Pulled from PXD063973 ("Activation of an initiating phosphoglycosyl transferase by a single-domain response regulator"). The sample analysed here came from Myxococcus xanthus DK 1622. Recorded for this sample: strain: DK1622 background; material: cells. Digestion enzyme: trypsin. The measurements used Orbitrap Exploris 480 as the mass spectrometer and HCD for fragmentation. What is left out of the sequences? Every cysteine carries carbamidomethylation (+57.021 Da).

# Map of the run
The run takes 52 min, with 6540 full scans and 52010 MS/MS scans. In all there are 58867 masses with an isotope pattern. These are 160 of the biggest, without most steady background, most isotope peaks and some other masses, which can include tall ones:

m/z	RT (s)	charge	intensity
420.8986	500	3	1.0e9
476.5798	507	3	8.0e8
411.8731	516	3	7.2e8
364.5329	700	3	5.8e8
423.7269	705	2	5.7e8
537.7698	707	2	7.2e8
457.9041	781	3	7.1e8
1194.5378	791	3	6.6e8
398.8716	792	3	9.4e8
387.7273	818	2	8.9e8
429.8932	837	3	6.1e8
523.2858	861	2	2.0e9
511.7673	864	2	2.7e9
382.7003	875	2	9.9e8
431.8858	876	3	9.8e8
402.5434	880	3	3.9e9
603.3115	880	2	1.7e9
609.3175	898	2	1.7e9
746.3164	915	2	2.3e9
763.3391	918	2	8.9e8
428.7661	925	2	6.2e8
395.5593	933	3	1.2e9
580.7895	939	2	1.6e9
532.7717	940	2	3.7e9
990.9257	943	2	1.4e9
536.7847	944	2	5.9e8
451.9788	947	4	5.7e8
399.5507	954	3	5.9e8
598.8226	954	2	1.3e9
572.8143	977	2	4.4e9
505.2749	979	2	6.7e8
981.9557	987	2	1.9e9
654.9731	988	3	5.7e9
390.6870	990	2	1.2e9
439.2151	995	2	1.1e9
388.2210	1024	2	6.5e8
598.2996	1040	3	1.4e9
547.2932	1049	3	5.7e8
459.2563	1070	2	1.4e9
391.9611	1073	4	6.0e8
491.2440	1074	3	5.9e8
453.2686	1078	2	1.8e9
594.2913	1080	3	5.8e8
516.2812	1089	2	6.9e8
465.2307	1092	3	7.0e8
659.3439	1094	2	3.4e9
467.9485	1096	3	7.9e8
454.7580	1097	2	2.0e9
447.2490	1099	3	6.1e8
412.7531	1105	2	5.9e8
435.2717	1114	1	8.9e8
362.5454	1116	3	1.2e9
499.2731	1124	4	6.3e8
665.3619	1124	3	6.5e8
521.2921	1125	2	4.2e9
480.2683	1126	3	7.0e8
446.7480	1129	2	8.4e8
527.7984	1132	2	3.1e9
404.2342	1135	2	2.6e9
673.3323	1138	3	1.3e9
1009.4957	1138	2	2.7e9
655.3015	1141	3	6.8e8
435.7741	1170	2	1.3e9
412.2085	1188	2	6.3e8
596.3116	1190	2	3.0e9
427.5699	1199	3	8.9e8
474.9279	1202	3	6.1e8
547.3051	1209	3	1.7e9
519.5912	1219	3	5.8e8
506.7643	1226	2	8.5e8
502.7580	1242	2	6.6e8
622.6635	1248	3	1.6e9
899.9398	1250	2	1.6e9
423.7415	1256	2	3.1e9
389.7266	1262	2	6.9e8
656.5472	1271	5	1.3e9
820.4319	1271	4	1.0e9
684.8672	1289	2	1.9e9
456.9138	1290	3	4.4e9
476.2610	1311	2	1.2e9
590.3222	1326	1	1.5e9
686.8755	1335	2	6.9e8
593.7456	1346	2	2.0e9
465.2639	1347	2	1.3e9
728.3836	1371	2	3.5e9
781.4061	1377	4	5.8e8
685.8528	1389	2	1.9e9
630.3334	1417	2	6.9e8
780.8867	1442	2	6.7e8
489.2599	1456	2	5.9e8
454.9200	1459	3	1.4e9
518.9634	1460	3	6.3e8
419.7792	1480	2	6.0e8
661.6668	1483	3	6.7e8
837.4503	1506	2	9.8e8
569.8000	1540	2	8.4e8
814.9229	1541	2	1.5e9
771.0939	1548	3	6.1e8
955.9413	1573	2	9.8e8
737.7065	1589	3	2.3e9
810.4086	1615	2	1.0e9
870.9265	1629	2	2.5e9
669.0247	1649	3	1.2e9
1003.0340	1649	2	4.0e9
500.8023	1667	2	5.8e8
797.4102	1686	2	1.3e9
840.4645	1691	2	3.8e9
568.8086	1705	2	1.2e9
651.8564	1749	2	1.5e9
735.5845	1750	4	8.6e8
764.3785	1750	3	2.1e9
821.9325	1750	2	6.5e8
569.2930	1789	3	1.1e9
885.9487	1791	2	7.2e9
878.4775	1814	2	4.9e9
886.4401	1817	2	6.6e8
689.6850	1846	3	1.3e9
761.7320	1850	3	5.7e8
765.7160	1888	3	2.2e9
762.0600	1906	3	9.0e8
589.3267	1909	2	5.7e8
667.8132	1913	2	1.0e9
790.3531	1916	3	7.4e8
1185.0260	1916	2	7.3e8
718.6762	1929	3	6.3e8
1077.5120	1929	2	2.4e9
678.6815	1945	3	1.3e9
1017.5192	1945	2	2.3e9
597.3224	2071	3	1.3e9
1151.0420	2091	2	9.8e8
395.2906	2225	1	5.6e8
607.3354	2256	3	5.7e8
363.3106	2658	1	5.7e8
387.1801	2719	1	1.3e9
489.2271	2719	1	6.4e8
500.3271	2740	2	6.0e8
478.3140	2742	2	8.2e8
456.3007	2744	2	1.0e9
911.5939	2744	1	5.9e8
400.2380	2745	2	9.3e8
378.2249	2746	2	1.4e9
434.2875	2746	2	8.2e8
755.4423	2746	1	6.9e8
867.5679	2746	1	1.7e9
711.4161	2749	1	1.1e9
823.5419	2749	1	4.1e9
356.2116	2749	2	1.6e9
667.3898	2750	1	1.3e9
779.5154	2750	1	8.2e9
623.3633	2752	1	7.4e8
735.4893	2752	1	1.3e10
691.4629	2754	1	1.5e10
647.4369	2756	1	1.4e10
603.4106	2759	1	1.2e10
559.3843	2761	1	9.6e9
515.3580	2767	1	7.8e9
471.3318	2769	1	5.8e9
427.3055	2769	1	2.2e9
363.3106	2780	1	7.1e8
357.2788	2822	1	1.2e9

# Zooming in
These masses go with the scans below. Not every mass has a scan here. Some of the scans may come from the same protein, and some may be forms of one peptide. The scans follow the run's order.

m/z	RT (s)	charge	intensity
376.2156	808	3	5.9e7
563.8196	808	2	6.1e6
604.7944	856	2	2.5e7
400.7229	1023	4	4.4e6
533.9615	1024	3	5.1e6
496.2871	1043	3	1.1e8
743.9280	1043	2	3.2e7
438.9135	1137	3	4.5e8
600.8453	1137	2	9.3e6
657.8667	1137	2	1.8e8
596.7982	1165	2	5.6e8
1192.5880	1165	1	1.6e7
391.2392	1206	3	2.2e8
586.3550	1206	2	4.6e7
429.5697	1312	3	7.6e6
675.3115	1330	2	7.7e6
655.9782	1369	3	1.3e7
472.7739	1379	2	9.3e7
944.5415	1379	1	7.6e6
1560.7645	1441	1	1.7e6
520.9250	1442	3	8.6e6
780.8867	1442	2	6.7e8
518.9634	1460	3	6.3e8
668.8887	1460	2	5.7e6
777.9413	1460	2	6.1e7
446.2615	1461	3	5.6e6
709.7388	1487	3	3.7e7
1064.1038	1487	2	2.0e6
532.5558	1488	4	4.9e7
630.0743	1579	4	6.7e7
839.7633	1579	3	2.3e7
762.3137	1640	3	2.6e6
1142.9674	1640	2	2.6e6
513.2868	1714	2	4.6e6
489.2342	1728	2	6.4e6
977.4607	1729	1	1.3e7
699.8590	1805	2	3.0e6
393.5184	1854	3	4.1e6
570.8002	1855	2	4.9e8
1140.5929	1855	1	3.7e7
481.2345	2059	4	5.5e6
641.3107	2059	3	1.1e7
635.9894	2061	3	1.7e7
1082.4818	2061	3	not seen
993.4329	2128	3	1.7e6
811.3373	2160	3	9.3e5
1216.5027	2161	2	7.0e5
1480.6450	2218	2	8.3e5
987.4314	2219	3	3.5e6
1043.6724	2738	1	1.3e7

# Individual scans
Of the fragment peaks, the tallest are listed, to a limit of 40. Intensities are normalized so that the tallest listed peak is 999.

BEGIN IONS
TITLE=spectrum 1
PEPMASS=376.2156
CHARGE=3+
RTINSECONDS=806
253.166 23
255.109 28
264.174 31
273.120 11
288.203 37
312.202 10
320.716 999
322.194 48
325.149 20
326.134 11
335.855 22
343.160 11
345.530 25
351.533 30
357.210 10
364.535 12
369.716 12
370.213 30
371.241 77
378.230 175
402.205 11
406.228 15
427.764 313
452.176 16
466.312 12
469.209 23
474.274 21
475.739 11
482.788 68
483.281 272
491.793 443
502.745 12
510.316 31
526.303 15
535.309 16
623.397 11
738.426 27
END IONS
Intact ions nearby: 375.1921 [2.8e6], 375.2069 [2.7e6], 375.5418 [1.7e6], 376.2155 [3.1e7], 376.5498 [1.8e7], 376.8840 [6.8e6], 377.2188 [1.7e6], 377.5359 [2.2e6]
Candidates:
* GSQVDIRPVR | 99%
Source protein: Small ribosomal subunit protein bS1 (rpsA, Q1D5U8)
Identified fragments:
255.109	b_3-H2O+
264.174	y_4++
273.120	b_3+
312.202	y_5-NH3++
320.716	y_5++
343.160	QVD internal
357.210	y_9+++
369.716	y_6-NH3++
370.213	prec-H2O+++
371.241	y_3+
378.230	y_6++
427.764	y_7++
466.312	IRPV internal
469.209	b_5-H2O+
482.788	y_8-H2O++
483.281	y_8-NH3++
491.793	y_8++
510.316	y_4-NH3+
526.303	y_9-H2O++
535.309	y_9++
623.397	y_5-NH3+
738.426	y_6-NH3+

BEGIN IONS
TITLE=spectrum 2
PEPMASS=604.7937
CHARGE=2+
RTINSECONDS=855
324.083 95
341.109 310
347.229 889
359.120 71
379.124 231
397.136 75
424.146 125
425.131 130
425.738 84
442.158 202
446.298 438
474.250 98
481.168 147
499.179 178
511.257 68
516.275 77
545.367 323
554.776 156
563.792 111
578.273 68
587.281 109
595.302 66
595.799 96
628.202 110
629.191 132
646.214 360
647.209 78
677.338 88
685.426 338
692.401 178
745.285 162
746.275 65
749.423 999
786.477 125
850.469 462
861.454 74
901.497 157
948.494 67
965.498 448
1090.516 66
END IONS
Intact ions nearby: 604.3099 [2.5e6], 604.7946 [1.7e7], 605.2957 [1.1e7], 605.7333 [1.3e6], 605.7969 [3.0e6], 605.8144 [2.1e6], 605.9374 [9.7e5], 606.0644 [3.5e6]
Candidates:
* ENDTGM[Oxidation]VVLSK | 99%
Source protein: Small ribosomal subunit protein bS1 (rpsA, Q1D5U8)
Identified fragments:
341.109	b_3-H2O+
347.229	y_3+
359.120	b_3+
425.738	y_8++
442.158	b_4-H2O+
446.298	y_4+
474.250	y_9-H2O++
499.179	b_5-H2O+
545.367	y_5+
646.214	b_6-H2O+
685.426	y_7-CH4SO+
692.401	y_6+
745.285	b_7-H2O+
749.423	y_7+
786.477	y_8-CH4SO+
850.469	y_8+
901.497	y_9-CH4SO+
965.498	y_9+

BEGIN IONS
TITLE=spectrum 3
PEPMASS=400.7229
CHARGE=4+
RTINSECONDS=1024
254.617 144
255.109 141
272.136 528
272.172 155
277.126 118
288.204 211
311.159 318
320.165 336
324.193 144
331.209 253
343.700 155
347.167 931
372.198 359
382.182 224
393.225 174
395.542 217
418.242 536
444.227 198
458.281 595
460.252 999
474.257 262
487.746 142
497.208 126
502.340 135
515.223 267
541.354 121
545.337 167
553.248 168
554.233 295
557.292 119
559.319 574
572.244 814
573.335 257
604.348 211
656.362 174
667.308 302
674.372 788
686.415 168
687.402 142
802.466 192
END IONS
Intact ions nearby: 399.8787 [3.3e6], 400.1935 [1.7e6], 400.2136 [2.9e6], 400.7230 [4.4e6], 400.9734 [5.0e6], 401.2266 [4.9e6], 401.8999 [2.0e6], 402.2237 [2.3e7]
Candidates:
* ERGGDGILKEGEIVK | 90%
Source protein: Small ribosomal subunit protein bS1 (rpsA, Q1D5U8)
Identified fragments:
382.182	b_4-H2O+
393.225	y_7-NH3++
458.281	y_8++
497.208	b_5-H2O+
515.223	b_5+
545.337	y_5+
554.233	b_6-H2O+
572.244	b_6+
656.362	y_6-H2O+
667.308	b_7-H2O+
674.372	y_6+
802.466	y_7+

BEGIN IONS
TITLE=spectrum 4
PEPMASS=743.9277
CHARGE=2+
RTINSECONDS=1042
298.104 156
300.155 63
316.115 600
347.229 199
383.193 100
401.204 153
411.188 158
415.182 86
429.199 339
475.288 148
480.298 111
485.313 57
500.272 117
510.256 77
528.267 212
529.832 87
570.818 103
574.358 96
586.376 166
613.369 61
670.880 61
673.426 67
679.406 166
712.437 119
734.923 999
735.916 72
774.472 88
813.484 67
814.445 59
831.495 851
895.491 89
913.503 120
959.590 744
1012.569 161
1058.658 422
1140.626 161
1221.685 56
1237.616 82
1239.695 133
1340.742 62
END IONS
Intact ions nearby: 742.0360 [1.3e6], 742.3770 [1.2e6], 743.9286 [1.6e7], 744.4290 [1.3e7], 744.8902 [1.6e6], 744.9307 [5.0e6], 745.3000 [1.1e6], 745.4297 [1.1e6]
Candidates:
* EGEIVKGTVVQVTK | 99%
Source protein: Small ribosomal subunit protein bS1 (rpsA, Q1D5U8)
Identified fragments:
298.104	b_3-H2O+
300.155	GEI internal
316.115	b_3+
347.229	y_3+
401.204	a_4+
411.188	b_4-H2O+
429.199	b_4+
475.288	y_4+
480.298	y_9++
500.272	a_5+
510.256	b_5-H2O+
528.267	b_5+
529.832	y_10++
570.818	b_11++
574.358	y_5+
586.376	y_11++
670.880	b_13++
673.426	y_6+
679.406	y_13++
734.923	prec-H2O++
774.472	y_7+
813.484	y_8-H2O+
831.495	y_8+
895.491	b_9-H2O+
913.503	b_9+
959.590	y_9+
1012.569	b_10+
1058.658	y_10+
1140.626	b_11+
1221.685	b_12-H2O+
1239.695	b_12+
1340.742	b_13+

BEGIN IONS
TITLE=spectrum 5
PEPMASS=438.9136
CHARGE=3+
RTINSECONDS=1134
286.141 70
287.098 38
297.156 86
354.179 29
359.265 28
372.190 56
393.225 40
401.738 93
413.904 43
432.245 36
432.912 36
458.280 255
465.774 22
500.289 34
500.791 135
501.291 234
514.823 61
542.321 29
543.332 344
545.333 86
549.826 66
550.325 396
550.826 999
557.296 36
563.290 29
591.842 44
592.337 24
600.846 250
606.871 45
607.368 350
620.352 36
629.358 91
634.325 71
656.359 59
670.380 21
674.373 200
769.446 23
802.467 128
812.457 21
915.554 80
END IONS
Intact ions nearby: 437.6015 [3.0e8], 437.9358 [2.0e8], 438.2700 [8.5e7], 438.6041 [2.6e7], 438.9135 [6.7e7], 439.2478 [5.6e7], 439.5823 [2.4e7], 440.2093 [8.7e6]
Compared with scan 3, this peptide measures about 285.14 Da lighter. The peaks in common include scan 3's y_5+, y_6+, y_7+ and y_8++. Moved by the same mass: scan 3's b_6+ to 287.098 (b_4+ here).
Candidates:
* GGDGILKEGEIVK | 99%
Source protein: Small ribosomal subunit protein bS1 (rpsA, Q1D5U8)
Identified fragments:
286.141	DGI internal
287.098	b_4+
359.265	y_3+
393.225	y_7-NH3++
401.738	y_7++
432.912	prec-H2O+++
458.280	y_8++
514.823	y_9++
543.332	y_10++
545.333	y_5+
591.842	y_11-H2O++
592.337	y_11-NH3++
600.846	y_11++
620.352	y_12-H2O++
629.358	y_12++
656.359	y_6-H2O+
674.373	y_6+
802.467	y_7+
915.554	y_8+

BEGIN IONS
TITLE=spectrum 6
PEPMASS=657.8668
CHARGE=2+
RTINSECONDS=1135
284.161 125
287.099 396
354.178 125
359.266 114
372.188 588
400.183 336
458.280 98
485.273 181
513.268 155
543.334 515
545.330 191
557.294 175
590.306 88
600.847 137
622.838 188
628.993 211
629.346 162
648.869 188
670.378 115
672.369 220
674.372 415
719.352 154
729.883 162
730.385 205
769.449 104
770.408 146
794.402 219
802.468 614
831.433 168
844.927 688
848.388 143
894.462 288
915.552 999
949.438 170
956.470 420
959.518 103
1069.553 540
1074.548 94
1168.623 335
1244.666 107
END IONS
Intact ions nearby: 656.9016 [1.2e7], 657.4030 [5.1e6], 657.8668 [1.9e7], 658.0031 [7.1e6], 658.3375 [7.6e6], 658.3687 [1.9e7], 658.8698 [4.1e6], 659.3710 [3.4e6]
The same neutral mass as scan 5, in a different charge state and at about the same time. Recurring here: scan 5's y_3+, y_5+, y_6+, y_7+, y_8+, y_8++, y_10++ and y_11++.
Candidates:
* GGDGILKEGEIVK | 99%
Source protein: Small ribosomal subunit protein bS1 (rpsA, Q1D5U8)
Identified fragments:
287.099	b_4+
359.266	y_3+
372.188	a_5+
400.183	b_5+
458.280	y_8++
485.273	a_6+
513.268	b_6+
543.334	y_10++
545.330	y_5+
600.847	y_11++
674.372	y_6+
770.408	b_8+
802.468	y_7+
915.552	y_8+
956.470	b_10+
1069.553	b_11+
1168.623	b_12+
Further peaks fit a co-eluting peptide: SPVTEDVGLDKTNIQAER (3+, m/z 658.00): b_3+ 284.161, y_6+ 730.385, y_7+ 831.433, y_9+ 1074.548, y_11+ 1244.666

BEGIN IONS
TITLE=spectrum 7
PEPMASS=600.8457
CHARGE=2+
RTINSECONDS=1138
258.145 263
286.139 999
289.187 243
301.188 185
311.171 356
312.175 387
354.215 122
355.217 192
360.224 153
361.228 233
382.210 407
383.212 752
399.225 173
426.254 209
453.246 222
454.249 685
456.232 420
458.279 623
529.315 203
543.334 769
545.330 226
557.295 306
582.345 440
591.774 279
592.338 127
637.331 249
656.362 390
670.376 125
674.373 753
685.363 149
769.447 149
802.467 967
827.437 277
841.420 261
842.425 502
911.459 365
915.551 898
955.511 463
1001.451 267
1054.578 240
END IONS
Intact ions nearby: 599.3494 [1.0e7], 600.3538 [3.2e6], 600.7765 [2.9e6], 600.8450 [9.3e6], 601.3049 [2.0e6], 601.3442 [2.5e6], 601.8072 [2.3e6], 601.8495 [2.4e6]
Against scan 5, the neutral mass is about 114.04 Da lighter. The two peak together, so the shorter may have broken off the longer in the ion source. The peaks in common include scan 5's y_5+, y_6+, y_7+, y_8+, y_8++ and y_10++.
Candidates:
* DGILKEGEIVK | 99%
Source protein: Small ribosomal subunit protein bS1 (rpsA, Q1D5U8)
Identified fragments:
258.145	a_3+
286.139	b_3+
399.225	b_4+
458.279	y_8++
543.334	y_10++
545.330	y_5+
592.338	prec-NH3++
656.362	b_6+
674.373	y_6+
802.467	y_7+
842.425	b_8+
915.551	y_8+
955.511	b_9+
1054.578	b_10+

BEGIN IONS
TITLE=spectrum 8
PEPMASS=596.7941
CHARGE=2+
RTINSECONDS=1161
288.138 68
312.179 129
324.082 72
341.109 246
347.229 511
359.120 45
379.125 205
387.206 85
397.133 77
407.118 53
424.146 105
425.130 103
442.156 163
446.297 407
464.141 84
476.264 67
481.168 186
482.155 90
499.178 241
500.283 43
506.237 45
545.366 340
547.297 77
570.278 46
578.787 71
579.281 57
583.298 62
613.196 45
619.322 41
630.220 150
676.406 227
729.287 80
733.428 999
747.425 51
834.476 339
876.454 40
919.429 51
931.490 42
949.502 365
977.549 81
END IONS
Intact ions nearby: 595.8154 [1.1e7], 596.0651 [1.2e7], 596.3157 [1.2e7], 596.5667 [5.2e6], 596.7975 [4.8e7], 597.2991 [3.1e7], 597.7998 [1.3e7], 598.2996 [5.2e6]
Relative to scan 2, the neutral mass is about 16.00 Da lighter. Recurring here: that scan's b_3+, y_3+, y_4+ and y_5+. Moved by the same mass: that scan's y_6+ to 676.406, y_7+ to 733.428, y_8+ to 834.476, y_9+ to 949.502.
Candidates:
* ENDTGMVVLSK | 90%
Source protein: Small ribosomal subunit protein bS1 (rpsA, Q1D5U8)
Identified fragments:
288.138	GMV internal
341.109	b_3-H2O+
347.229	y_3+
359.120	b_3+
387.206	GMVV internal
442.156	b_4-H2O+
446.297	y_4+
499.178	b_5-H2O+
545.366	y_5+
630.220	b_6-H2O+
676.406	y_6+
729.287	b_7-H2O+
733.428	y_7+
834.476	y_8+
931.490	y_9-H2O+
949.502	y_9+
Further peaks fit a co-eluting peptide: GREYIDGQLDAGKPVVVGVDHR (4+, m/z 595.81): y_2+ 312.179, b_4+ 506.237, y_5+ 583.298, b_5+ 619.322, b_8+ 919.429, y_9+ 977.549

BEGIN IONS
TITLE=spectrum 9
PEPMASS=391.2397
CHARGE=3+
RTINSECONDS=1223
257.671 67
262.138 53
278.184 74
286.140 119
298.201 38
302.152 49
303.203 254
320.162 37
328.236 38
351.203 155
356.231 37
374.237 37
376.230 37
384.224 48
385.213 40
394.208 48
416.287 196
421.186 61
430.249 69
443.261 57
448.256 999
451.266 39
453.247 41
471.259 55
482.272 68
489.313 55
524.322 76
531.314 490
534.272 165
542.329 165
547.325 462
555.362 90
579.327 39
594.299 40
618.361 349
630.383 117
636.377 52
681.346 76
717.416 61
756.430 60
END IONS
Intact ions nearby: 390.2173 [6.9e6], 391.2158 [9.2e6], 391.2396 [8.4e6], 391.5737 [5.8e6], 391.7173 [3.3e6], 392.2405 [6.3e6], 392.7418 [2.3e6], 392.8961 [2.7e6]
Candidates:
* VKGGLSVDIGVK | 90%
Source protein: Small ribosomal subunit protein bS1 (rpsA, Q1D5U8)
Identified fragments:
286.140	DIG internal
303.203	y_3+
356.231	KGGL internal
416.287	y_4+
524.322	b_6-H2O+
531.314	y_5+
542.329	b_6+
630.383	y_6+
717.416	y_7+
756.430	b_8+

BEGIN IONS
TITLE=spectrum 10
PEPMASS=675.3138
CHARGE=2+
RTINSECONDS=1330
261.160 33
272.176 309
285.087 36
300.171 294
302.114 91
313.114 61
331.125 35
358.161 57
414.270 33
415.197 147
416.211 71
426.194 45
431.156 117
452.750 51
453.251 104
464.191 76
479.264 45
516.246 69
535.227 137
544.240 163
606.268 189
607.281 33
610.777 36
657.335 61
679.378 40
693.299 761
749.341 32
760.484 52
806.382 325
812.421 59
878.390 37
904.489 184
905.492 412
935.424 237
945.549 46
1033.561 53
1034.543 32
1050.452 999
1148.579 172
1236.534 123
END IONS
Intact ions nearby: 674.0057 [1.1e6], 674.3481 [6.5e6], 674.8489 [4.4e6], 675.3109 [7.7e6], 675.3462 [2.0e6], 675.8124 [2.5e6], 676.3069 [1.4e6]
Candidates:
* IWDEISAACER | 99%
Source protein: Small ribosomal subunit protein bS1 (rpsA, Q1D5U8)
Identified fragments:
272.176	a_2+
300.171	b_2+
302.114	WD internal
358.161	DEI internal
415.197	b_3+
431.156	WDE internal
464.191	y_3+
516.246	a_4+
535.227	y_4+
544.240	b_4+
606.268	y_5+
693.299	y_6+
806.382	y_7+
935.424	y_8+
1050.452	y_9+
1236.534	y_10+

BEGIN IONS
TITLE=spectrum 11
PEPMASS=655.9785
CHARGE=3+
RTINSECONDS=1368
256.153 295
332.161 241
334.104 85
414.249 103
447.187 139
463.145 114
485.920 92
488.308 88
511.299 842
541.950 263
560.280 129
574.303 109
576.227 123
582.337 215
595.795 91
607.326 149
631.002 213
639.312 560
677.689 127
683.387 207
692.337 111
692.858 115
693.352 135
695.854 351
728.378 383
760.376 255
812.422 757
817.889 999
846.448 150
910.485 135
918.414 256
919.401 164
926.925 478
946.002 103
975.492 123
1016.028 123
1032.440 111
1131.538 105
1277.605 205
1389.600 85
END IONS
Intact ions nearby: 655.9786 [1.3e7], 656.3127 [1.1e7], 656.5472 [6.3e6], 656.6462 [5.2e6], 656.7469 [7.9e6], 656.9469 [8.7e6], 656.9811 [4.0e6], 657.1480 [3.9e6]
Candidates:
* IW[Dioxidation]DEISAACERDEIVK | 90%
Source protein: Small ribosomal subunit protein bS1 (rpsA, Q1D5U8)
Identified fragments:
332.161	b_2+
334.104	W[Dioxidation]D internal
447.187	b_3+
463.145	W[Dioxidation]DE internal
488.308	y_4+
560.280	y_9++
576.227	b_4+
595.795	y_10++
639.312	y_11++
695.854	y_12++
760.376	y_13++
817.889	y_14++
918.414	b_8+
926.925	y_15++
1277.605	y_11+

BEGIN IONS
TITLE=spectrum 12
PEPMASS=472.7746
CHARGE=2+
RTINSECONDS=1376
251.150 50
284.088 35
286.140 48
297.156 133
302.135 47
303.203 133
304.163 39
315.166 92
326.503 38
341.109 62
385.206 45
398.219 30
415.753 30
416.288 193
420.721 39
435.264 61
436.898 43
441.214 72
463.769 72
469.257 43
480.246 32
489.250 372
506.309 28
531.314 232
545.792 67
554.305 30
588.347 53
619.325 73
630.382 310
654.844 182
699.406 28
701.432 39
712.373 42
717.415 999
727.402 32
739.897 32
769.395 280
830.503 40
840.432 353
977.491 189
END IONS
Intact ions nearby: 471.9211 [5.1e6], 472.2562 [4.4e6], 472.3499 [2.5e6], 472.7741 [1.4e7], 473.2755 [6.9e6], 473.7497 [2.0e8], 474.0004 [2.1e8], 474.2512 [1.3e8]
Compared with scan 9, this peptide measures about 227.16 Da lighter. Recurring here: that scan's y_3+, y_4+, y_5+, y_6+ and y_7+. Shifted by that mass: scan 9's b_6+ to 315.166 (b_4+ here).
Candidates:
* GGLSVDIGVK | 99%
Source protein: Small ribosomal subunit protein bS1 (rpsA, Q1D5U8)
Identified fragments:
286.140	DIG internal
297.156	b_4-H2O+
302.135	SVD internal
303.203	y_3+
315.166	b_4+
385.206	VDIG internal
415.753	y_8++
416.288	y_4+
463.769	prec-H2O++
531.314	y_5+
630.382	y_6+
699.406	y_7-H2O+
717.415	y_7+
830.503	y_8+
Further peaks fit a co-eluting peptide: LQGDGLAFIHAGGTLHER (4+, m/z 473.75): y_2+ 304.163, y_4+ 554.305, y_6+ 712.373, y_7+ 769.395, y_8+ 840.432, y_9+ 977.491

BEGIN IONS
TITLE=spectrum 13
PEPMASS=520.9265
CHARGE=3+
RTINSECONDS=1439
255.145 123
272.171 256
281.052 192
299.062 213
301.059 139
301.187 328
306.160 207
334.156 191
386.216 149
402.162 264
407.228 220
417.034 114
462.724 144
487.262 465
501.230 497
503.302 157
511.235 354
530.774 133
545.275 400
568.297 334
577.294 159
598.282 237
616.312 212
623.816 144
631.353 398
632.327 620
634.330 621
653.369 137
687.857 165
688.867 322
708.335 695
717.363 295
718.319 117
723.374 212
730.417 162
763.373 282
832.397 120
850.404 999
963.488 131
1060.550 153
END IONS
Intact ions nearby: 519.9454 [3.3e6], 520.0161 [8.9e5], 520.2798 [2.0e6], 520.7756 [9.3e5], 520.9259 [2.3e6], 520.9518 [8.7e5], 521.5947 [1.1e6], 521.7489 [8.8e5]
Candidates:
* SEGQVPISEFTNPR | 99%
Source protein: Small ribosomal subunit protein bS1 (rpsA, Q1D5U8)
Identified fragments:
255.145	y_2-NH3+
272.171	y_2+
386.216	y_3+
402.162	b_4+
487.262	y_4+
501.230	b_5+
530.774	y_9++
598.282	b_6+
634.330	y_5+
763.373	y_6+
832.397	y_7-H2O+
850.404	y_7+
963.488	y_8+
1060.550	y_9+

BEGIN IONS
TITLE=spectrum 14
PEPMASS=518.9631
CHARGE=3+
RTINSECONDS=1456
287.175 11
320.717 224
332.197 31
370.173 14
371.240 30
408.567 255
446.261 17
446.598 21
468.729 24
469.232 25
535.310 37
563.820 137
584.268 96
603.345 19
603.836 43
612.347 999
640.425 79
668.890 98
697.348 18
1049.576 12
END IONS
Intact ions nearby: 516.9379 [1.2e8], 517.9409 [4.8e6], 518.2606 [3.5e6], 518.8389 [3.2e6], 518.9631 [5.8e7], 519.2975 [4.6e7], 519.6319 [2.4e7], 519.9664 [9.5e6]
Relative to scan 1, the neutral mass is about 428.24 Da heavier. The peaks in common include that scan's y_3+, y_5++ and y_9++.
Candidates:
* AFLPGSQVDIRPVR | 90%
Source protein: Small ribosomal subunit protein bS1 (rpsA, Q1D5U8)
Identified fragments:
320.717	y_5++
332.197	b_3+
370.173	PGSQ internal
371.240	y_3+
408.567	y_11+++
446.261	y_12+++
446.598	y_12+++ M+1
535.310	y_9++
563.820	y_10++
584.268	PGSQVD internal
603.345	y_11-H2O++
603.836	y_11-NH3++
612.347	y_11++
640.425	y_5+
668.890	y_12++

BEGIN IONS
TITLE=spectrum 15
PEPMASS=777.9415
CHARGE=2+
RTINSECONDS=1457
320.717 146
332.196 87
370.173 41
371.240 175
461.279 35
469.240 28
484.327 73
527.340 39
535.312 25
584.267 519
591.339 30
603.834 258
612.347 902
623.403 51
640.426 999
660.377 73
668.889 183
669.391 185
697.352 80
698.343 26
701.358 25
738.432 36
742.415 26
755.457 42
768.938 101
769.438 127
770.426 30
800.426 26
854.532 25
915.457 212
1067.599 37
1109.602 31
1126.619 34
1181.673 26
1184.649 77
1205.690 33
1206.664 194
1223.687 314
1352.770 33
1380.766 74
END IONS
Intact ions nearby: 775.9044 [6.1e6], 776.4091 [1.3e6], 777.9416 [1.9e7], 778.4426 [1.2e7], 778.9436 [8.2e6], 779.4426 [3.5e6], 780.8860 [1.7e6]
Same neutral mass as scan 14, at another charge and at about the same time. The peaks in common include that scan's b_3+, y_3+, y_5+, y_9++, y_11++ and y_12++.
Candidates:
* AFLPGSQVDIRPVR | 99%
Source protein: Small ribosomal subunit protein bS1 (rpsA, Q1D5U8)
Identified fragments:
332.196	b_3+
370.173	PGSQ internal
371.240	y_3+
469.240	PGSQV internal
527.340	y_4+
535.312	y_9++
584.267	PGSQVD internal
603.834	y_11-NH3++
612.347	y_11++
623.403	y_5-NH3+
640.426	y_5+
660.377	y_12-NH3++
668.889	y_12++
669.391	y_12++ M+1
701.358	b_7+
738.432	y_6-NH3+
742.415	y_13++
755.457	y_6+
768.938	prec-H2O++
769.438	prec-NH3++
800.426	b_8+
854.532	y_7+
915.457	b_9+
1109.602	y_10-NH3+
1126.619	y_10+
1184.649	b_11+
1205.690	y_11-H2O+
1206.664	y_11-NH3+
1223.687	y_11+
1352.770	a_13+
1380.766	b_13+

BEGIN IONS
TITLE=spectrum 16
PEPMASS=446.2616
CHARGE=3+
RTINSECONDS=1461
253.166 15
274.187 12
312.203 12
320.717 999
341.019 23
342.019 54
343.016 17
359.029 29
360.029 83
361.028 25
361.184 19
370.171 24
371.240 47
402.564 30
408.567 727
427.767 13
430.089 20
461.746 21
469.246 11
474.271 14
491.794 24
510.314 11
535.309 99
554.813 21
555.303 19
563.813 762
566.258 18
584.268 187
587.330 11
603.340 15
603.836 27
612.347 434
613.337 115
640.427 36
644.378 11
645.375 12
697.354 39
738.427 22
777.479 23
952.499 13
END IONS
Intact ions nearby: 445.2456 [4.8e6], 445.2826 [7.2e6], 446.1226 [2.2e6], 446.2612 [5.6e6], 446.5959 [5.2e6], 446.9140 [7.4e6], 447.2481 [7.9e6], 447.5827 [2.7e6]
Against scan 1, the neutral mass is about 210.14 Da heavier. Recurring here: that scan's y_3+, y_5++, y_7++, y_8++ and y_9++.
Candidates:
* LPGSQVDIRPVR | 99%
Source protein: Small ribosomal subunit protein bS1 (rpsA, Q1D5U8)
Identified fragments:
274.187	y_2+
312.203	y_5-NH3++
320.717	y_5++
370.171	PGSQ internal
371.240	y_3+
408.567	y_11+++
427.767	y_7++
491.794	y_8++
510.314	y_4-NH3+
535.309	y_9++
554.813	y_10-H2O++
555.303	y_10-NH3++
584.268	PGSQVD internal
603.340	y_11-H2O++
603.836	y_11-NH3++
612.347	y_11++
640.427	y_5+
697.354	b_7+
738.427	y_6-NH3+

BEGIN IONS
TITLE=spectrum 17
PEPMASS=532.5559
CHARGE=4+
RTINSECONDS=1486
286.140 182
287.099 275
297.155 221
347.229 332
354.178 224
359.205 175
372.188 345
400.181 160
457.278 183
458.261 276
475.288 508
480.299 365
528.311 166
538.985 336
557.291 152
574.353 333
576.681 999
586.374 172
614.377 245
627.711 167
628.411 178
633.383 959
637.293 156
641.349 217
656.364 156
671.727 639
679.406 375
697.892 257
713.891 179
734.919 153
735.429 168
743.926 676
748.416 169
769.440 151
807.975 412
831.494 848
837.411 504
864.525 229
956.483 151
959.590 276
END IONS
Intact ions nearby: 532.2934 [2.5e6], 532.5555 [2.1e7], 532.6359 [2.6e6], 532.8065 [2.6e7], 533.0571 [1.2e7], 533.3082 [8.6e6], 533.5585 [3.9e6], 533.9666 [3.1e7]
Against scan 4, the neutral mass is about 640.35 Da heavier. Recurring here: scan 4's y_3+, y_4+, y_5+, y_8+, y_9+, y_9++, y_11++ and y_13++.
Candidates:
* GGDGILKEGEIVKGTVVQVTK | 99%
Source protein: Small ribosomal subunit protein bS1 (rpsA, Q1D5U8)
Identified fragments:
286.140	DGI internal
287.099	b_4+
347.229	y_3+
372.188	a_5+
400.181	b_5+
457.278	y_4-H2O+
458.261	y_4-NH3+
475.288	y_4+
480.299	y_9++
538.985	y_15+++
574.353	y_5+
576.681	y_16+++
586.374	y_11++
614.377	y_17+++
633.383	y_18+++
671.727	y_19+++
679.406	y_13++
734.919	y_14-H2O++
743.926	y_14++
807.975	y_15++
831.494	y_8+
864.525	y_16++
959.590	y_9+

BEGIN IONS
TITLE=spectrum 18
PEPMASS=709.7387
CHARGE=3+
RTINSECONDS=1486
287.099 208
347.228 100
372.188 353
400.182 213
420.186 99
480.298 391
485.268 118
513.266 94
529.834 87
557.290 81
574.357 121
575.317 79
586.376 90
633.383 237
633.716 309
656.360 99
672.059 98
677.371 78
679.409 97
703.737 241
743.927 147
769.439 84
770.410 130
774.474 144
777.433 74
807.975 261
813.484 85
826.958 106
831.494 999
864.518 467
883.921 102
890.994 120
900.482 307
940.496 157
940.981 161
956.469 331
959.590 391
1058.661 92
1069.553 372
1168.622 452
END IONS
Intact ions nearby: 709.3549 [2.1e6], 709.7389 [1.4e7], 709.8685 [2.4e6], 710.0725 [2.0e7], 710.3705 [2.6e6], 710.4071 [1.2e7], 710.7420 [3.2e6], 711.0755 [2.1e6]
The same neutral mass as scan 17, in a different charge state and at about the same time. Recurring here: scan 17's y_9+, y_9++, y_11++, y_13++, y_14++, y_15++, y_16++ and y_18+++.
Candidates:
* GGDGILKEGEIVKGTVVQVTK | 99%
Source protein: Small ribosomal subunit protein bS1 (rpsA, Q1D5U8)
Identified fragments:
287.099	b_4+
347.228	y_3+
372.188	a_5+
400.182	b_5+
480.298	y_9++
513.266	b_6+
529.834	y_10++
574.357	y_5+
586.376	y_11++
633.383	y_18+++
633.716	y_18+++ M+1
677.371	b_14++
679.409	y_13++
703.737	prec-H2O+++
743.927	y_14++
770.410	b_8+
774.474	y_7+
777.433	b_16++
807.975	y_15++
813.484	y_8-H2O+
826.958	b_17++
831.494	y_8+
864.518	y_16++
890.994	b_18++
956.469	b_10+
959.590	y_9+
1058.661	y_10+
1069.553	b_11+
1168.622	b_12+

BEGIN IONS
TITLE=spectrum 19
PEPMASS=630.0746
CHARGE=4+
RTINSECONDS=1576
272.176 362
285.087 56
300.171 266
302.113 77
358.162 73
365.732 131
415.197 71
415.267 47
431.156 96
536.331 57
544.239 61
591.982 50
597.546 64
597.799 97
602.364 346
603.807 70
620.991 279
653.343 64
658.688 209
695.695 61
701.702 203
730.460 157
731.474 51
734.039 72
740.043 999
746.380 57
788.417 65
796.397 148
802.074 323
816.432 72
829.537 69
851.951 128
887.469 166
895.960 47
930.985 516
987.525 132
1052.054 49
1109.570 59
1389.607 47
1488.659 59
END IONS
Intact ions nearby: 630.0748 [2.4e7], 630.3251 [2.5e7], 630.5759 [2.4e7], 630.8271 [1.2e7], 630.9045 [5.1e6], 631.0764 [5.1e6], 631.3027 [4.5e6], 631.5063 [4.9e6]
Compared with scan 10, this peptide measures about 1167.66 Da heavier. Shared peaks include that scan's b_2+, b_3+ and b_4+.
Candidates:
* IWDEISAACERDEIVKGTIVGR | 99%
Source protein: Small ribosomal subunit protein bS1 (rpsA, Q1D5U8)
Identified fragments:
272.176	a_2+
300.171	b_2+
302.113	WD internal
358.162	DEI internal
365.732	y_7++
415.197	b_3+
415.267	y_8++
431.156	WDE internal
536.331	y_10++
544.239	b_4+
591.982	y_16+++
602.364	y_6+
620.991	y_17+++
658.688	y_18+++
701.702	y_19+++
730.460	y_7+
740.043	y_20+++
802.074	y_21+++
816.432	y_14++
851.951	y_15++
887.469	y_16++
930.985	y_17++
987.525	y_18++
1052.054	y_19++
1109.570	y_20++

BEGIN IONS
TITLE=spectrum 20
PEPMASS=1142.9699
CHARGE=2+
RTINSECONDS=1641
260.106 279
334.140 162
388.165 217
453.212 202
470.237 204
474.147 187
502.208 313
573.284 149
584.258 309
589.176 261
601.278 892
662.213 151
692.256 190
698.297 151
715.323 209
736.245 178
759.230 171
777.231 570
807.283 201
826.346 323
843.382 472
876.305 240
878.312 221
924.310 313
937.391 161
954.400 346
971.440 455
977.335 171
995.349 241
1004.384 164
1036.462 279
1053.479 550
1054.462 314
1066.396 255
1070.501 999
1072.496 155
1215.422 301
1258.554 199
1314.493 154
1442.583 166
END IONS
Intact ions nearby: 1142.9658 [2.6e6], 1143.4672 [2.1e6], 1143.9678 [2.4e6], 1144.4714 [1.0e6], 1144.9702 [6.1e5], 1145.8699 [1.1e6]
Candidates:
* MQQNVNQQVGMDGGDEDFAAM | 90%
Source protein: Small ribosomal subunit protein bS1 (rpsA, Q1D5U8)
Identified fragments:
260.106	b_2+
334.140	DFA internal
388.165	b_3+
470.237	QQNV internal
502.208	b_4+
573.284	a_5+
584.258	b_5-NH3+
601.278	b_5+
698.297	b_6-NH3+
715.323	b_6+
826.346	b_7-NH3+
843.382	b_7+
954.400	b_8-NH3+
971.440	b_8+
1053.479	b_9-NH3+
1070.501	b_9+
1215.422	y_12+
1258.554	b_11+
1314.493	y_13+
1442.583	y_14+

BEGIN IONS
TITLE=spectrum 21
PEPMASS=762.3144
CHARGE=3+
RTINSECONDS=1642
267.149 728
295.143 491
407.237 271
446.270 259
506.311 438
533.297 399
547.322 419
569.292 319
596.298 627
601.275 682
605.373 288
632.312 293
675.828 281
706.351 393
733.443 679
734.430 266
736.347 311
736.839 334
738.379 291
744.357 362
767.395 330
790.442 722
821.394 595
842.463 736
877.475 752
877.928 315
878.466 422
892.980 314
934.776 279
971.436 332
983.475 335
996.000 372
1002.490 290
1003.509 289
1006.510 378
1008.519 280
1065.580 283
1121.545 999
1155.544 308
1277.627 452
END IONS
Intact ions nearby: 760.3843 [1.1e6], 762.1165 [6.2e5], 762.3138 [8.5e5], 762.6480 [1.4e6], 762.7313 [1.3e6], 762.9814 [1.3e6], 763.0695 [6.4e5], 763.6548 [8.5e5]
Candidates:
* MQQNVNQQVGMDGGDEDFAAM | 60%
* something unlisted | 40%
Source protein: Small ribosomal subunit protein bS1 (rpsA, Q1D5U8), if the peptide is right
Identified fragments:
601.275	b_5+
971.436	b_8+

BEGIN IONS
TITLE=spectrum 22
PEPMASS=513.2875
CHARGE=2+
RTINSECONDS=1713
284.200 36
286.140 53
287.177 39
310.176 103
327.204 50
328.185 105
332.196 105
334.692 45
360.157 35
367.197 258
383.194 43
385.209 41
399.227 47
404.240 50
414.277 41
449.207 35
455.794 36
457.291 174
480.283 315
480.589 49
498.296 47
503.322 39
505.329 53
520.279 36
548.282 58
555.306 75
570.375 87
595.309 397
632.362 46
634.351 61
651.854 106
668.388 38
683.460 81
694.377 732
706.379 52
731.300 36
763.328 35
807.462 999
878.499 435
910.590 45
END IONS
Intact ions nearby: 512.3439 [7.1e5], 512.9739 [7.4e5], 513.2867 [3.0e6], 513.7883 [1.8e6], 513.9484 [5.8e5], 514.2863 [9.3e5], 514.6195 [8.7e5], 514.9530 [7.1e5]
Candidates:
* FAIVDIGYK | 99%
Source protein: Small ribosomal subunit protein bS1 (rpsA, Q1D5U8)
Identified fragments:
286.140	DIG internal
310.176	y_2+
328.185	IVD internal
332.196	b_3+
367.197	y_3+
385.209	VDIG internal
399.227	AIVD internal
449.207	DIGY internal
480.283	y_4+
595.309	y_5+
694.377	y_6+
807.462	y_7+
878.499	y_8+

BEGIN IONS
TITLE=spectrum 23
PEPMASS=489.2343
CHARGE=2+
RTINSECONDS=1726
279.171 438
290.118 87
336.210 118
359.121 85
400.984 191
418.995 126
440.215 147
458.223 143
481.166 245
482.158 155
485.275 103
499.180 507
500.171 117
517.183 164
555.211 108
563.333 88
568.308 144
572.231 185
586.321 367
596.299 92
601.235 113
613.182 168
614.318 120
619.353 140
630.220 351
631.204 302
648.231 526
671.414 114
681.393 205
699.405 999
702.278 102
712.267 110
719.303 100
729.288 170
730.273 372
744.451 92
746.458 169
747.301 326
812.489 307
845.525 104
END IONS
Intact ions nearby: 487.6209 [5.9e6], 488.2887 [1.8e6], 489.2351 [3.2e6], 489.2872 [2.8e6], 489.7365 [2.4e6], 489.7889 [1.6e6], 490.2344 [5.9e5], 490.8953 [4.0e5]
Candidates:
* ENDTGMVVL | 98%
Source protein: Small ribosomal subunit protein bS1 (rpsA, Q1D5U8)
Identified fragments:
290.118	TGM internal
359.121	b_3+
499.180	b_5-H2O+
619.353	y_6+
630.220	b_6-H2O+
631.204	b_6-NH3+
648.231	b_6+
719.303	a_7+
729.288	b_7-H2O+
730.273	b_7-NH3+
747.301	b_7+

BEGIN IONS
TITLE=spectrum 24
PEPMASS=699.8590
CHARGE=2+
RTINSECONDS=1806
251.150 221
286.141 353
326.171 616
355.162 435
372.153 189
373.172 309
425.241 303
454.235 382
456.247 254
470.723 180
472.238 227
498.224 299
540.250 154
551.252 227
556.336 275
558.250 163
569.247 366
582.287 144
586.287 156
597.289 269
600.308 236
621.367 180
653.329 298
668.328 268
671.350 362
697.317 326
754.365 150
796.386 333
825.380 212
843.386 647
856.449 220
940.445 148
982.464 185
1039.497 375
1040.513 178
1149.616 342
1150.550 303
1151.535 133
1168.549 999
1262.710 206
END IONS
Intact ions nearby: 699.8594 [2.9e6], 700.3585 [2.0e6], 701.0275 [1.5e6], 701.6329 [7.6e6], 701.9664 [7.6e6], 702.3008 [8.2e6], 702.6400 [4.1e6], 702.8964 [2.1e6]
Candidates:
* GEVSVQAGDPVEVL | 99%
Source protein: Small ribosomal subunit protein bS1 (rpsA, Q1D5U8)
Identified fragments:
286.141	b_3+
326.171	PVE internal
355.162	b_4-H2O+
372.153	QAGD internal
373.172	b_4+
425.241	PVEV internal
454.235	b_5-H2O+
472.238	b_5+
556.336	y_5+
582.287	b_6-H2O+
600.308	b_6+
653.329	b_7-H2O+
671.350	y_6+
825.380	b_9-H2O+
843.386	b_9+
940.445	b_10+
1039.497	b_11+
1150.550	b_12-H2O+
1151.535	b_12-NH3+
1168.549	b_12+

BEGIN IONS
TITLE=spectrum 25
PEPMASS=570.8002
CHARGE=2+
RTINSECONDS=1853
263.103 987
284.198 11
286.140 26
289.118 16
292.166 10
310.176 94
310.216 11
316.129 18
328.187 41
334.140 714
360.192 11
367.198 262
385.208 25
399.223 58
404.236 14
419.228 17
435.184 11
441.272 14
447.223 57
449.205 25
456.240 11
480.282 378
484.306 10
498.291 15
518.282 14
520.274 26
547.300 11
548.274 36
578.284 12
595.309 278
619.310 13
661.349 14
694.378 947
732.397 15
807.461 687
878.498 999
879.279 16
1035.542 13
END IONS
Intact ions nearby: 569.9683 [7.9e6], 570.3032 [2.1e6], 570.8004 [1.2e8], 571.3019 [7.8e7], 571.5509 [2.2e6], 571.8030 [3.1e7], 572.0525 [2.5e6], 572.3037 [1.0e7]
Against scan 22, this peptide measures about 115.03 Da heavier. Recurring here: that scan's y_2+, y_3+, y_4+, y_5+, y_6+, y_7+ and y_8+. Moved by the same mass: scan 22's b_3+ to 447.223 (b_4+ here).
Candidates:
* DFAIVDIGYK | 99%
Source protein: Small ribosomal subunit protein bS1 (rpsA, Q1D5U8)
Identified fragments:
263.103	b_2+
284.198	AIV internal
286.140	DIG internal
292.166	y_2-H2O+
310.176	y_2+
316.129	b_3-H2O+
328.187	IVD internal
334.140	b_3+
367.198	y_3+
385.208	VDIG internal
399.223	AIVD internal
404.236	y_7++
419.228	a_4+
441.272	IVDI internal
447.223	b_4+
449.205	DIGY internal
480.282	y_4+
578.284	y_5-NH3+
595.309	y_5+
694.378	y_6+
807.461	y_7+
878.498	y_8+

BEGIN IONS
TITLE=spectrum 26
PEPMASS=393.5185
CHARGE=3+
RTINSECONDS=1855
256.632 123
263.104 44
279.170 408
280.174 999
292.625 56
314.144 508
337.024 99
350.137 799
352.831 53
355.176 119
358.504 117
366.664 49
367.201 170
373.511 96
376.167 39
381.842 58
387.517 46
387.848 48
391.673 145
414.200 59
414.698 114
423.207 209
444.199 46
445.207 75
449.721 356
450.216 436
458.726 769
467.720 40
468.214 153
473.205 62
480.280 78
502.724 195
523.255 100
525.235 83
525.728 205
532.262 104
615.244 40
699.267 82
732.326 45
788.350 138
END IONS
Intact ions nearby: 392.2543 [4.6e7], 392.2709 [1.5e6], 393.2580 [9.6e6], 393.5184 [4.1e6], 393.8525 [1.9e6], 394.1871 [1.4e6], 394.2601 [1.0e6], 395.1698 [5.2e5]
Relative to scan 25, this peptide measures about 37.95 Da heavier. Recurring here: that scan's b_2+, y_3+ and y_4+. Moved by the same mass, divided by the ion's charge: that scan's y_6+ to 732.326, y_7++ to 423.207.
Candidates:
* DFAIVDIGYK and a calcium ion in place of two protons (+37.947 Da), position not fixed by the fragments | 90%
Source protein: Small ribosomal subunit protein bS1 (rpsA, Q1D5U8)
Identified fragments:
263.104	b_2+
355.176	y_9+++
366.664	y_6++
367.201	y_3+
387.517	prec-H2O+++
387.848	prec-NH3+++
414.200	y_7-H2O++
414.698	y_7-NH3++
423.207	y_7++
449.721	y_8-H2O++
450.216	y_8-NH3++
458.726	y_8++
480.280	y_4+
523.255	y_9-H2O++
532.262	y_9++
615.244	y_5-H2O+
699.267	b_6+
732.326	y_6+

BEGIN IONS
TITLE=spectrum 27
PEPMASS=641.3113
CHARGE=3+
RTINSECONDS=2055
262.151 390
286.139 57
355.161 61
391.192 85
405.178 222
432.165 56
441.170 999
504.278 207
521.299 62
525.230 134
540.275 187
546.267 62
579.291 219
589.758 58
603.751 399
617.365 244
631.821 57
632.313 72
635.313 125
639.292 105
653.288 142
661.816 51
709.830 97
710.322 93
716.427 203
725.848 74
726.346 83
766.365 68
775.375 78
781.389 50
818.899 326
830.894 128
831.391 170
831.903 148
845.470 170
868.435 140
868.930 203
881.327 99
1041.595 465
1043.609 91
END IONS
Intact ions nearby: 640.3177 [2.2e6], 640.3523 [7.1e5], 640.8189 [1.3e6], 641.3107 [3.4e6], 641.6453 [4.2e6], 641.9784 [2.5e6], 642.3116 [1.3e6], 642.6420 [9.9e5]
Candidates:
* GEVSVQAGDPVEVLLESR and a calcium ion in place of two protons (+37.947 Da), position not fixed by the fragments | 90%
Source protein: Small ribosomal subunit protein bS1 (rpsA, Q1D5U8)
Identified fragments:
262.151	y_2+
286.139	b_3+
355.161	b_4-H2O+
391.192	y_3+
504.278	y_4+
521.299	y_9++
546.267	y_15+++
579.291	y_16+++
617.365	y_5+
635.313	prec-H2O+++
661.816	y_12++
716.427	y_6+
725.848	y_13++
726.346	y_13++ M+1
766.365	y_14-H2O++
775.375	y_14++
818.899	y_15++
845.470	y_7+
868.435	y_16++
868.930	y_16++ M+1
881.327	b_9+
1041.595	y_9+

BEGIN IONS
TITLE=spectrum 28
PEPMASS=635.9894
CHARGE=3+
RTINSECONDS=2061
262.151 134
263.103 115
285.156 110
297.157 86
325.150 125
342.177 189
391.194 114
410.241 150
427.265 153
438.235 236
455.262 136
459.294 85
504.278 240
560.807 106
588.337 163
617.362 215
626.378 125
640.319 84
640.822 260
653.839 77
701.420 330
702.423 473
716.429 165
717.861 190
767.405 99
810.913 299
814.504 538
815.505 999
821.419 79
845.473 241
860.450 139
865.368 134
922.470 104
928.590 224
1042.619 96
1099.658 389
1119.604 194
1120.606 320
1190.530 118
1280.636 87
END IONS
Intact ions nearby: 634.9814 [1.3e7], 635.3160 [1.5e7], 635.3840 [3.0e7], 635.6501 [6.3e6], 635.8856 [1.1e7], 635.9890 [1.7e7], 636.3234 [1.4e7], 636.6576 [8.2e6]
Against scan 27, this peptide measures about 15.97 Da lighter. Shared peaks include that scan's y_2+, y_3+, y_4+, y_5+, y_6+ and y_7+. Shifted by that mass, divided by the ion's charge: that scan's b_9+ to 865.368, y_12++ to 653.839, y_13++ to 717.861, y_14++ to 767.405, y_15++ to 810.913.
Candidates:
* GEVSVQAGDPVEVLLESR with a sodium ion in place of a proton (+21.982 Da) (unlocalised) | 90%
Source protein: Small ribosomal subunit protein bS1 (rpsA, Q1D5U8)
Identified fragments:
262.151	y_2+
391.194	y_3+
504.278	y_4+
617.362	y_5+
653.839	y_12++
716.429	y_6+
717.861	y_13++
767.405	y_14++
810.913	y_15++
845.473	y_7+
860.450	y_16++
865.368	b_9+
1190.530	b_12+

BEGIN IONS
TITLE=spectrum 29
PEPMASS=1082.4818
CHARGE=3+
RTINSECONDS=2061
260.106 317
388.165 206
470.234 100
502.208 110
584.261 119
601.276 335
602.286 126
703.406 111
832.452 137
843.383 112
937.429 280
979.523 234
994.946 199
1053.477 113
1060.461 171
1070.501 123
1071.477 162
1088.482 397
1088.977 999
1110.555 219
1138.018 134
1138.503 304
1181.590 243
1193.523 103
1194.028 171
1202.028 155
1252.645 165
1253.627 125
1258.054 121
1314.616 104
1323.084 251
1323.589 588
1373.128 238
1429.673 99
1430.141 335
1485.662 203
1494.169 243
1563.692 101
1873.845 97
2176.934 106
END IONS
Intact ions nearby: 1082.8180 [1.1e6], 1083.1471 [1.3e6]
Compared with scan 20, the neutral mass is about 960.50 Da heavier. Recurring here: scan 20's b_2+, b_3+, b_4+, b_5+, b_7+ and b_9+.
Candidates:
* MQQNVNQQVGMDGGDEDFAAMFEASLKER | 90%
Source protein: Small ribosomal subunit protein bS1 (rpsA, Q1D5U8)
Identified fragments:
260.106	b_2+
388.165	b_3+
470.234	QQNV internal
502.208	b_4+
584.261	b_5-NH3+
601.276	b_5+
703.406	y_6+
832.452	y_7+
843.383	b_7+
979.523	y_8+
1053.477	b_9-NH3+
1070.501	b_9+
1088.482	y_20++
1088.977	y_20++ M+1
1110.555	y_9+
1138.018	y_21++
1181.590	y_10+
1193.523	y_22-NH3++
1194.028	y_22-NH3++ M+1
1202.028	y_22++
1252.645	y_11+
1323.084	y_24++
1323.589	y_24++ M+1

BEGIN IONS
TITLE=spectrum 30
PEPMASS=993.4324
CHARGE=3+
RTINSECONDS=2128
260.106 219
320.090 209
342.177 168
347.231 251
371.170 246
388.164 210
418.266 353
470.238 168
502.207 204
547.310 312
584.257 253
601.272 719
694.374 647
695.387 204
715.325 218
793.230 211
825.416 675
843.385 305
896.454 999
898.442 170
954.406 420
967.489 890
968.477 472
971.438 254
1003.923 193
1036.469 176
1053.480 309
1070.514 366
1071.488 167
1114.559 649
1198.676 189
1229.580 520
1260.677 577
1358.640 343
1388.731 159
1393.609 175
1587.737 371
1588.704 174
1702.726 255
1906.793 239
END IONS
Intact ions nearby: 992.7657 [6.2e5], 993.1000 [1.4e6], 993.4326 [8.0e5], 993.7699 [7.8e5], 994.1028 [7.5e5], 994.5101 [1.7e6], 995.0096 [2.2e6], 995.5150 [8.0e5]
Candidates:
* MQQNVNQQVGM[Oxidation]DGGDEDFAAMFEASLK via the M+2 peak | 99%
Source protein: Small ribosomal subunit protein bS1 (rpsA, Q1D5U8)
Identified fragments:
260.106	b_2+
320.090	GM[Oxidation]D internal
342.177	QNV internal
347.231	y_3+
371.170	QQN internal
388.164	b_3+
418.266	y_4+
470.238	QQNV internal
502.207	b_4+
547.310	y_5+
584.257	b_5-NH3+
601.272	b_5+
694.374	y_6+
715.325	b_6+
825.416	y_7+
843.385	b_7+
896.454	y_8+
954.406	b_8-NH3+
967.489	y_9+
971.438	b_8+
1053.480	b_9-NH3+
1070.514	b_9+
1114.559	y_10+
1229.580	y_11+
1358.640	y_12+
1702.726	y_16+
1906.793	y_18+

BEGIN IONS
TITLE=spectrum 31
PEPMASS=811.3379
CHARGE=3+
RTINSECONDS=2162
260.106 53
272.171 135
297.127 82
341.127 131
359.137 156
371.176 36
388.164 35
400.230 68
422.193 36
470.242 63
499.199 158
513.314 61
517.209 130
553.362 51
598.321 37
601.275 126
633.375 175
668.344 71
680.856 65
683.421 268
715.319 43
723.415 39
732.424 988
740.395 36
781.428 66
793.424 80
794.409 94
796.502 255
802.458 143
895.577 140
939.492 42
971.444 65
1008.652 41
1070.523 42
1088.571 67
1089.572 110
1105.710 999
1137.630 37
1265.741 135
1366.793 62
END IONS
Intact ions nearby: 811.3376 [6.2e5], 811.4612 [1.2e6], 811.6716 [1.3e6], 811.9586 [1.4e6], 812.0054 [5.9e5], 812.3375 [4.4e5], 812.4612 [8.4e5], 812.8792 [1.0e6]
Against scan 20, the neutral mass is about 147.07 Da heavier. Shared peaks include scan 20's b_2+, b_3+, b_5+, b_6+ and b_8+.
Candidates:
* MQQNVNQQVGMDGGDEDFAAMF | 90%
Source protein: Small ribosomal subunit protein bS1 (rpsA, Q1D5U8)
Identified fragments:
260.106	b_2+
297.127	y_2+
388.164	b_3+
601.275	b_5+
715.319	b_6+
971.444	b_8+

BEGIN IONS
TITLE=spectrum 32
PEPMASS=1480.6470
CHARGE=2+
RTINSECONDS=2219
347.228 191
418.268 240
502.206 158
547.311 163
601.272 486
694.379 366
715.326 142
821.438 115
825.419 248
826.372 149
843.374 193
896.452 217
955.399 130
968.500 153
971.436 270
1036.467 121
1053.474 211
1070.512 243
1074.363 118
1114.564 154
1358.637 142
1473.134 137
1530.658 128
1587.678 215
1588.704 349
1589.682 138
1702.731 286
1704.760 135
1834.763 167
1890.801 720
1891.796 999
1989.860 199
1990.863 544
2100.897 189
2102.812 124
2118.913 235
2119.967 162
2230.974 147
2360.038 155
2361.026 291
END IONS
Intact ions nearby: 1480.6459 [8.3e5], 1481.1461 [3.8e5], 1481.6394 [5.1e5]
Compared with scan 29, this peptide measures about 285.14 Da lighter. Recurring here: scan 29's b_4+, b_5+, b_7+ and b_9+. Moved by the same mass: scan 29's y_6+ to 418.268 (y_4+ here), y_7+ to 547.311 (y_5+ here), y_8+ to 694.379 (y_6+ here), y_9+ to 825.419 (y_7+ here), y_10+ to 896.452 (y_8+ here).
Candidates:
* MQQNVNQQVGMDGGDEDFAAMFEASLK | 99%
Source protein: Small ribosomal subunit protein bS1 (rpsA, Q1D5U8)
Identified fragments:
347.228	y_3+
418.268	y_4+
502.206	b_4+
547.311	y_5+
601.272	b_5+
694.379	y_6+
715.326	b_6+
825.419	y_7+
843.374	b_7+
896.452	y_8+
971.436	b_8+
1053.474	b_9-NH3+
1070.512	b_9+
1114.564	y_10+
1358.637	y_12+
1530.658	y_14+
1587.678	y_15+
1702.731	y_16+
1890.801	y_18+
1891.796	y_18+ M+1
1989.860	y_19+
2100.897	y_20-NH3+
2360.038	y_22+
2361.026	y_22+ M+1

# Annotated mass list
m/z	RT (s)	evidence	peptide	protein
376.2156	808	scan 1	GSQVDIRPVR	rpsA
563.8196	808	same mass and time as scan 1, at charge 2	GSQVDIRPVR	rpsA
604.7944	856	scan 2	ENDTGM[Oxidation]VVLSK	rpsA
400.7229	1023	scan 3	ERGGDGILKEGEIVK	rpsA
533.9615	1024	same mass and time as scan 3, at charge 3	ERGGDGILKEGEIVK	rpsA
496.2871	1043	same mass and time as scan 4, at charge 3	EGEIVKGTVVQVTK	rpsA
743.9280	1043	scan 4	EGEIVKGTVVQVTK	rpsA
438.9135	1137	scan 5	GGDGILKEGEIVK	rpsA
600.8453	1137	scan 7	DGILKEGEIVK	rpsA
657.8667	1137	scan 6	GGDGILKEGEIVK	rpsA
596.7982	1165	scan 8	ENDTGMVVLSK	rpsA
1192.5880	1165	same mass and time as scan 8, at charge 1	ENDTGMVVLSK	rpsA
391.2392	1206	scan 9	VKGGLSVDIGVK	rpsA
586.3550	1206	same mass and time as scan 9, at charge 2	VKGGLSVDIGVK	rpsA
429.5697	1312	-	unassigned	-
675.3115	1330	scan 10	IWDEISAACER	rpsA
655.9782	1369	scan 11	IW[Dioxidation]DEISAACERDEIVK	rpsA
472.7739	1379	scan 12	GGLSVDIGVK	rpsA
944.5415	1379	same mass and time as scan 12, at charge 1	GGLSVDIGVK	rpsA
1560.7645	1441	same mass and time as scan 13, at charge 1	SEGQVPISEFTNPR	rpsA
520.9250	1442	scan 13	SEGQVPISEFTNPR	rpsA
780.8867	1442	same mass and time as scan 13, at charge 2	SEGQVPISEFTNPR	rpsA
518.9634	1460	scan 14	AFLPGSQVDIRPVR	rpsA
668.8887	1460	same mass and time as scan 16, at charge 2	LPGSQVDIRPVR	rpsA
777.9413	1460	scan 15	AFLPGSQVDIRPVR	rpsA
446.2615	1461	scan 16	LPGSQVDIRPVR	rpsA
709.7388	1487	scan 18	GGDGILKEGEIVKGTVVQVTK	rpsA
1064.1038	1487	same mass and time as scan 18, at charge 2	GGDGILKEGEIVKGTVVQVTK	rpsA
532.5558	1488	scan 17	GGDGILKEGEIVKGTVVQVTK	rpsA
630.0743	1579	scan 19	IWDEISAACERDEIVKGTIVGR	rpsA
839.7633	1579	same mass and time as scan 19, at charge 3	IWDEISAACERDEIVKGTIVGR	rpsA
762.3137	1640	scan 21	MQQNVNQQVGMDGGDEDFAAM (uncertain)	rpsA, if the peptide is right
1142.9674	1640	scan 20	MQQNVNQQVGMDGGDEDFAAM	rpsA
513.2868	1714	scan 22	FAIVDIGYK	rpsA
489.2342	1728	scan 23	ENDTGMVVL	rpsA
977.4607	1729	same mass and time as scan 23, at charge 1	ENDTGMVVL	rpsA
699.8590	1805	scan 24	GEVSVQAGDPVEVL	rpsA
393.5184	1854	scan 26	DFAIVDIGYK and a calcium ion in place of two protons (+37.947 Da), position not fixed by the fragments	rpsA
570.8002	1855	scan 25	DFAIVDIGYK	rpsA
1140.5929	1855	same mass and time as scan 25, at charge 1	DFAIVDIGYK	rpsA
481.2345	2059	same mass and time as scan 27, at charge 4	GEVSVQAGDPVEVLLESR with a calcium ion in place of two protons (+37.947 Da) (unlocalised)	rpsA
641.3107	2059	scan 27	GEVSVQAGDPVEVLLESR plus a calcium ion in place of two protons (+37.947 Da), site not determined	rpsA
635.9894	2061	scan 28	GEVSVQAGDPVEVLLESR and a sodium ion in place of a proton (+21.982 Da), position not fixed by the fragments	rpsA
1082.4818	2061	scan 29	MQQNVNQQVGMDGGDEDFAAMFEASLKER	rpsA
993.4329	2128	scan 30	MQQNVNQQVGM[Oxidation]DGGDEDFAAMFEASLK via the M+2 peak	rpsA
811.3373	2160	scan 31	MQQNVNQQVGMDGGDEDFAAMF	rpsA
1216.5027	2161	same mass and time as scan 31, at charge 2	MQQNVNQQVGMDGGDEDFAAMF	rpsA
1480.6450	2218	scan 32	MQQNVNQQVGMDGGDEDFAAMFEASLK	rpsA
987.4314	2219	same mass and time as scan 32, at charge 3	MQQNVNQQVGMDGGDEDFAAMFEASLK	rpsA
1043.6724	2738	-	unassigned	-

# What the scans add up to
- Scans 1, 2, 3, 4, 5, 6, 7, 8, 9, 10, 11, 12, 13, 14, 15, 16, 17, 18, 19, 20, 22, 23, 24, 25, 26, 27, 28, 29, 30, 31 and 32: 24 peptides of Small ribosomal subunit protein bS1 (rpsA, Q1D5U8). These scans cover residues 1-103 and 111-158 of its 570 residues. Scan 21 may belong here too.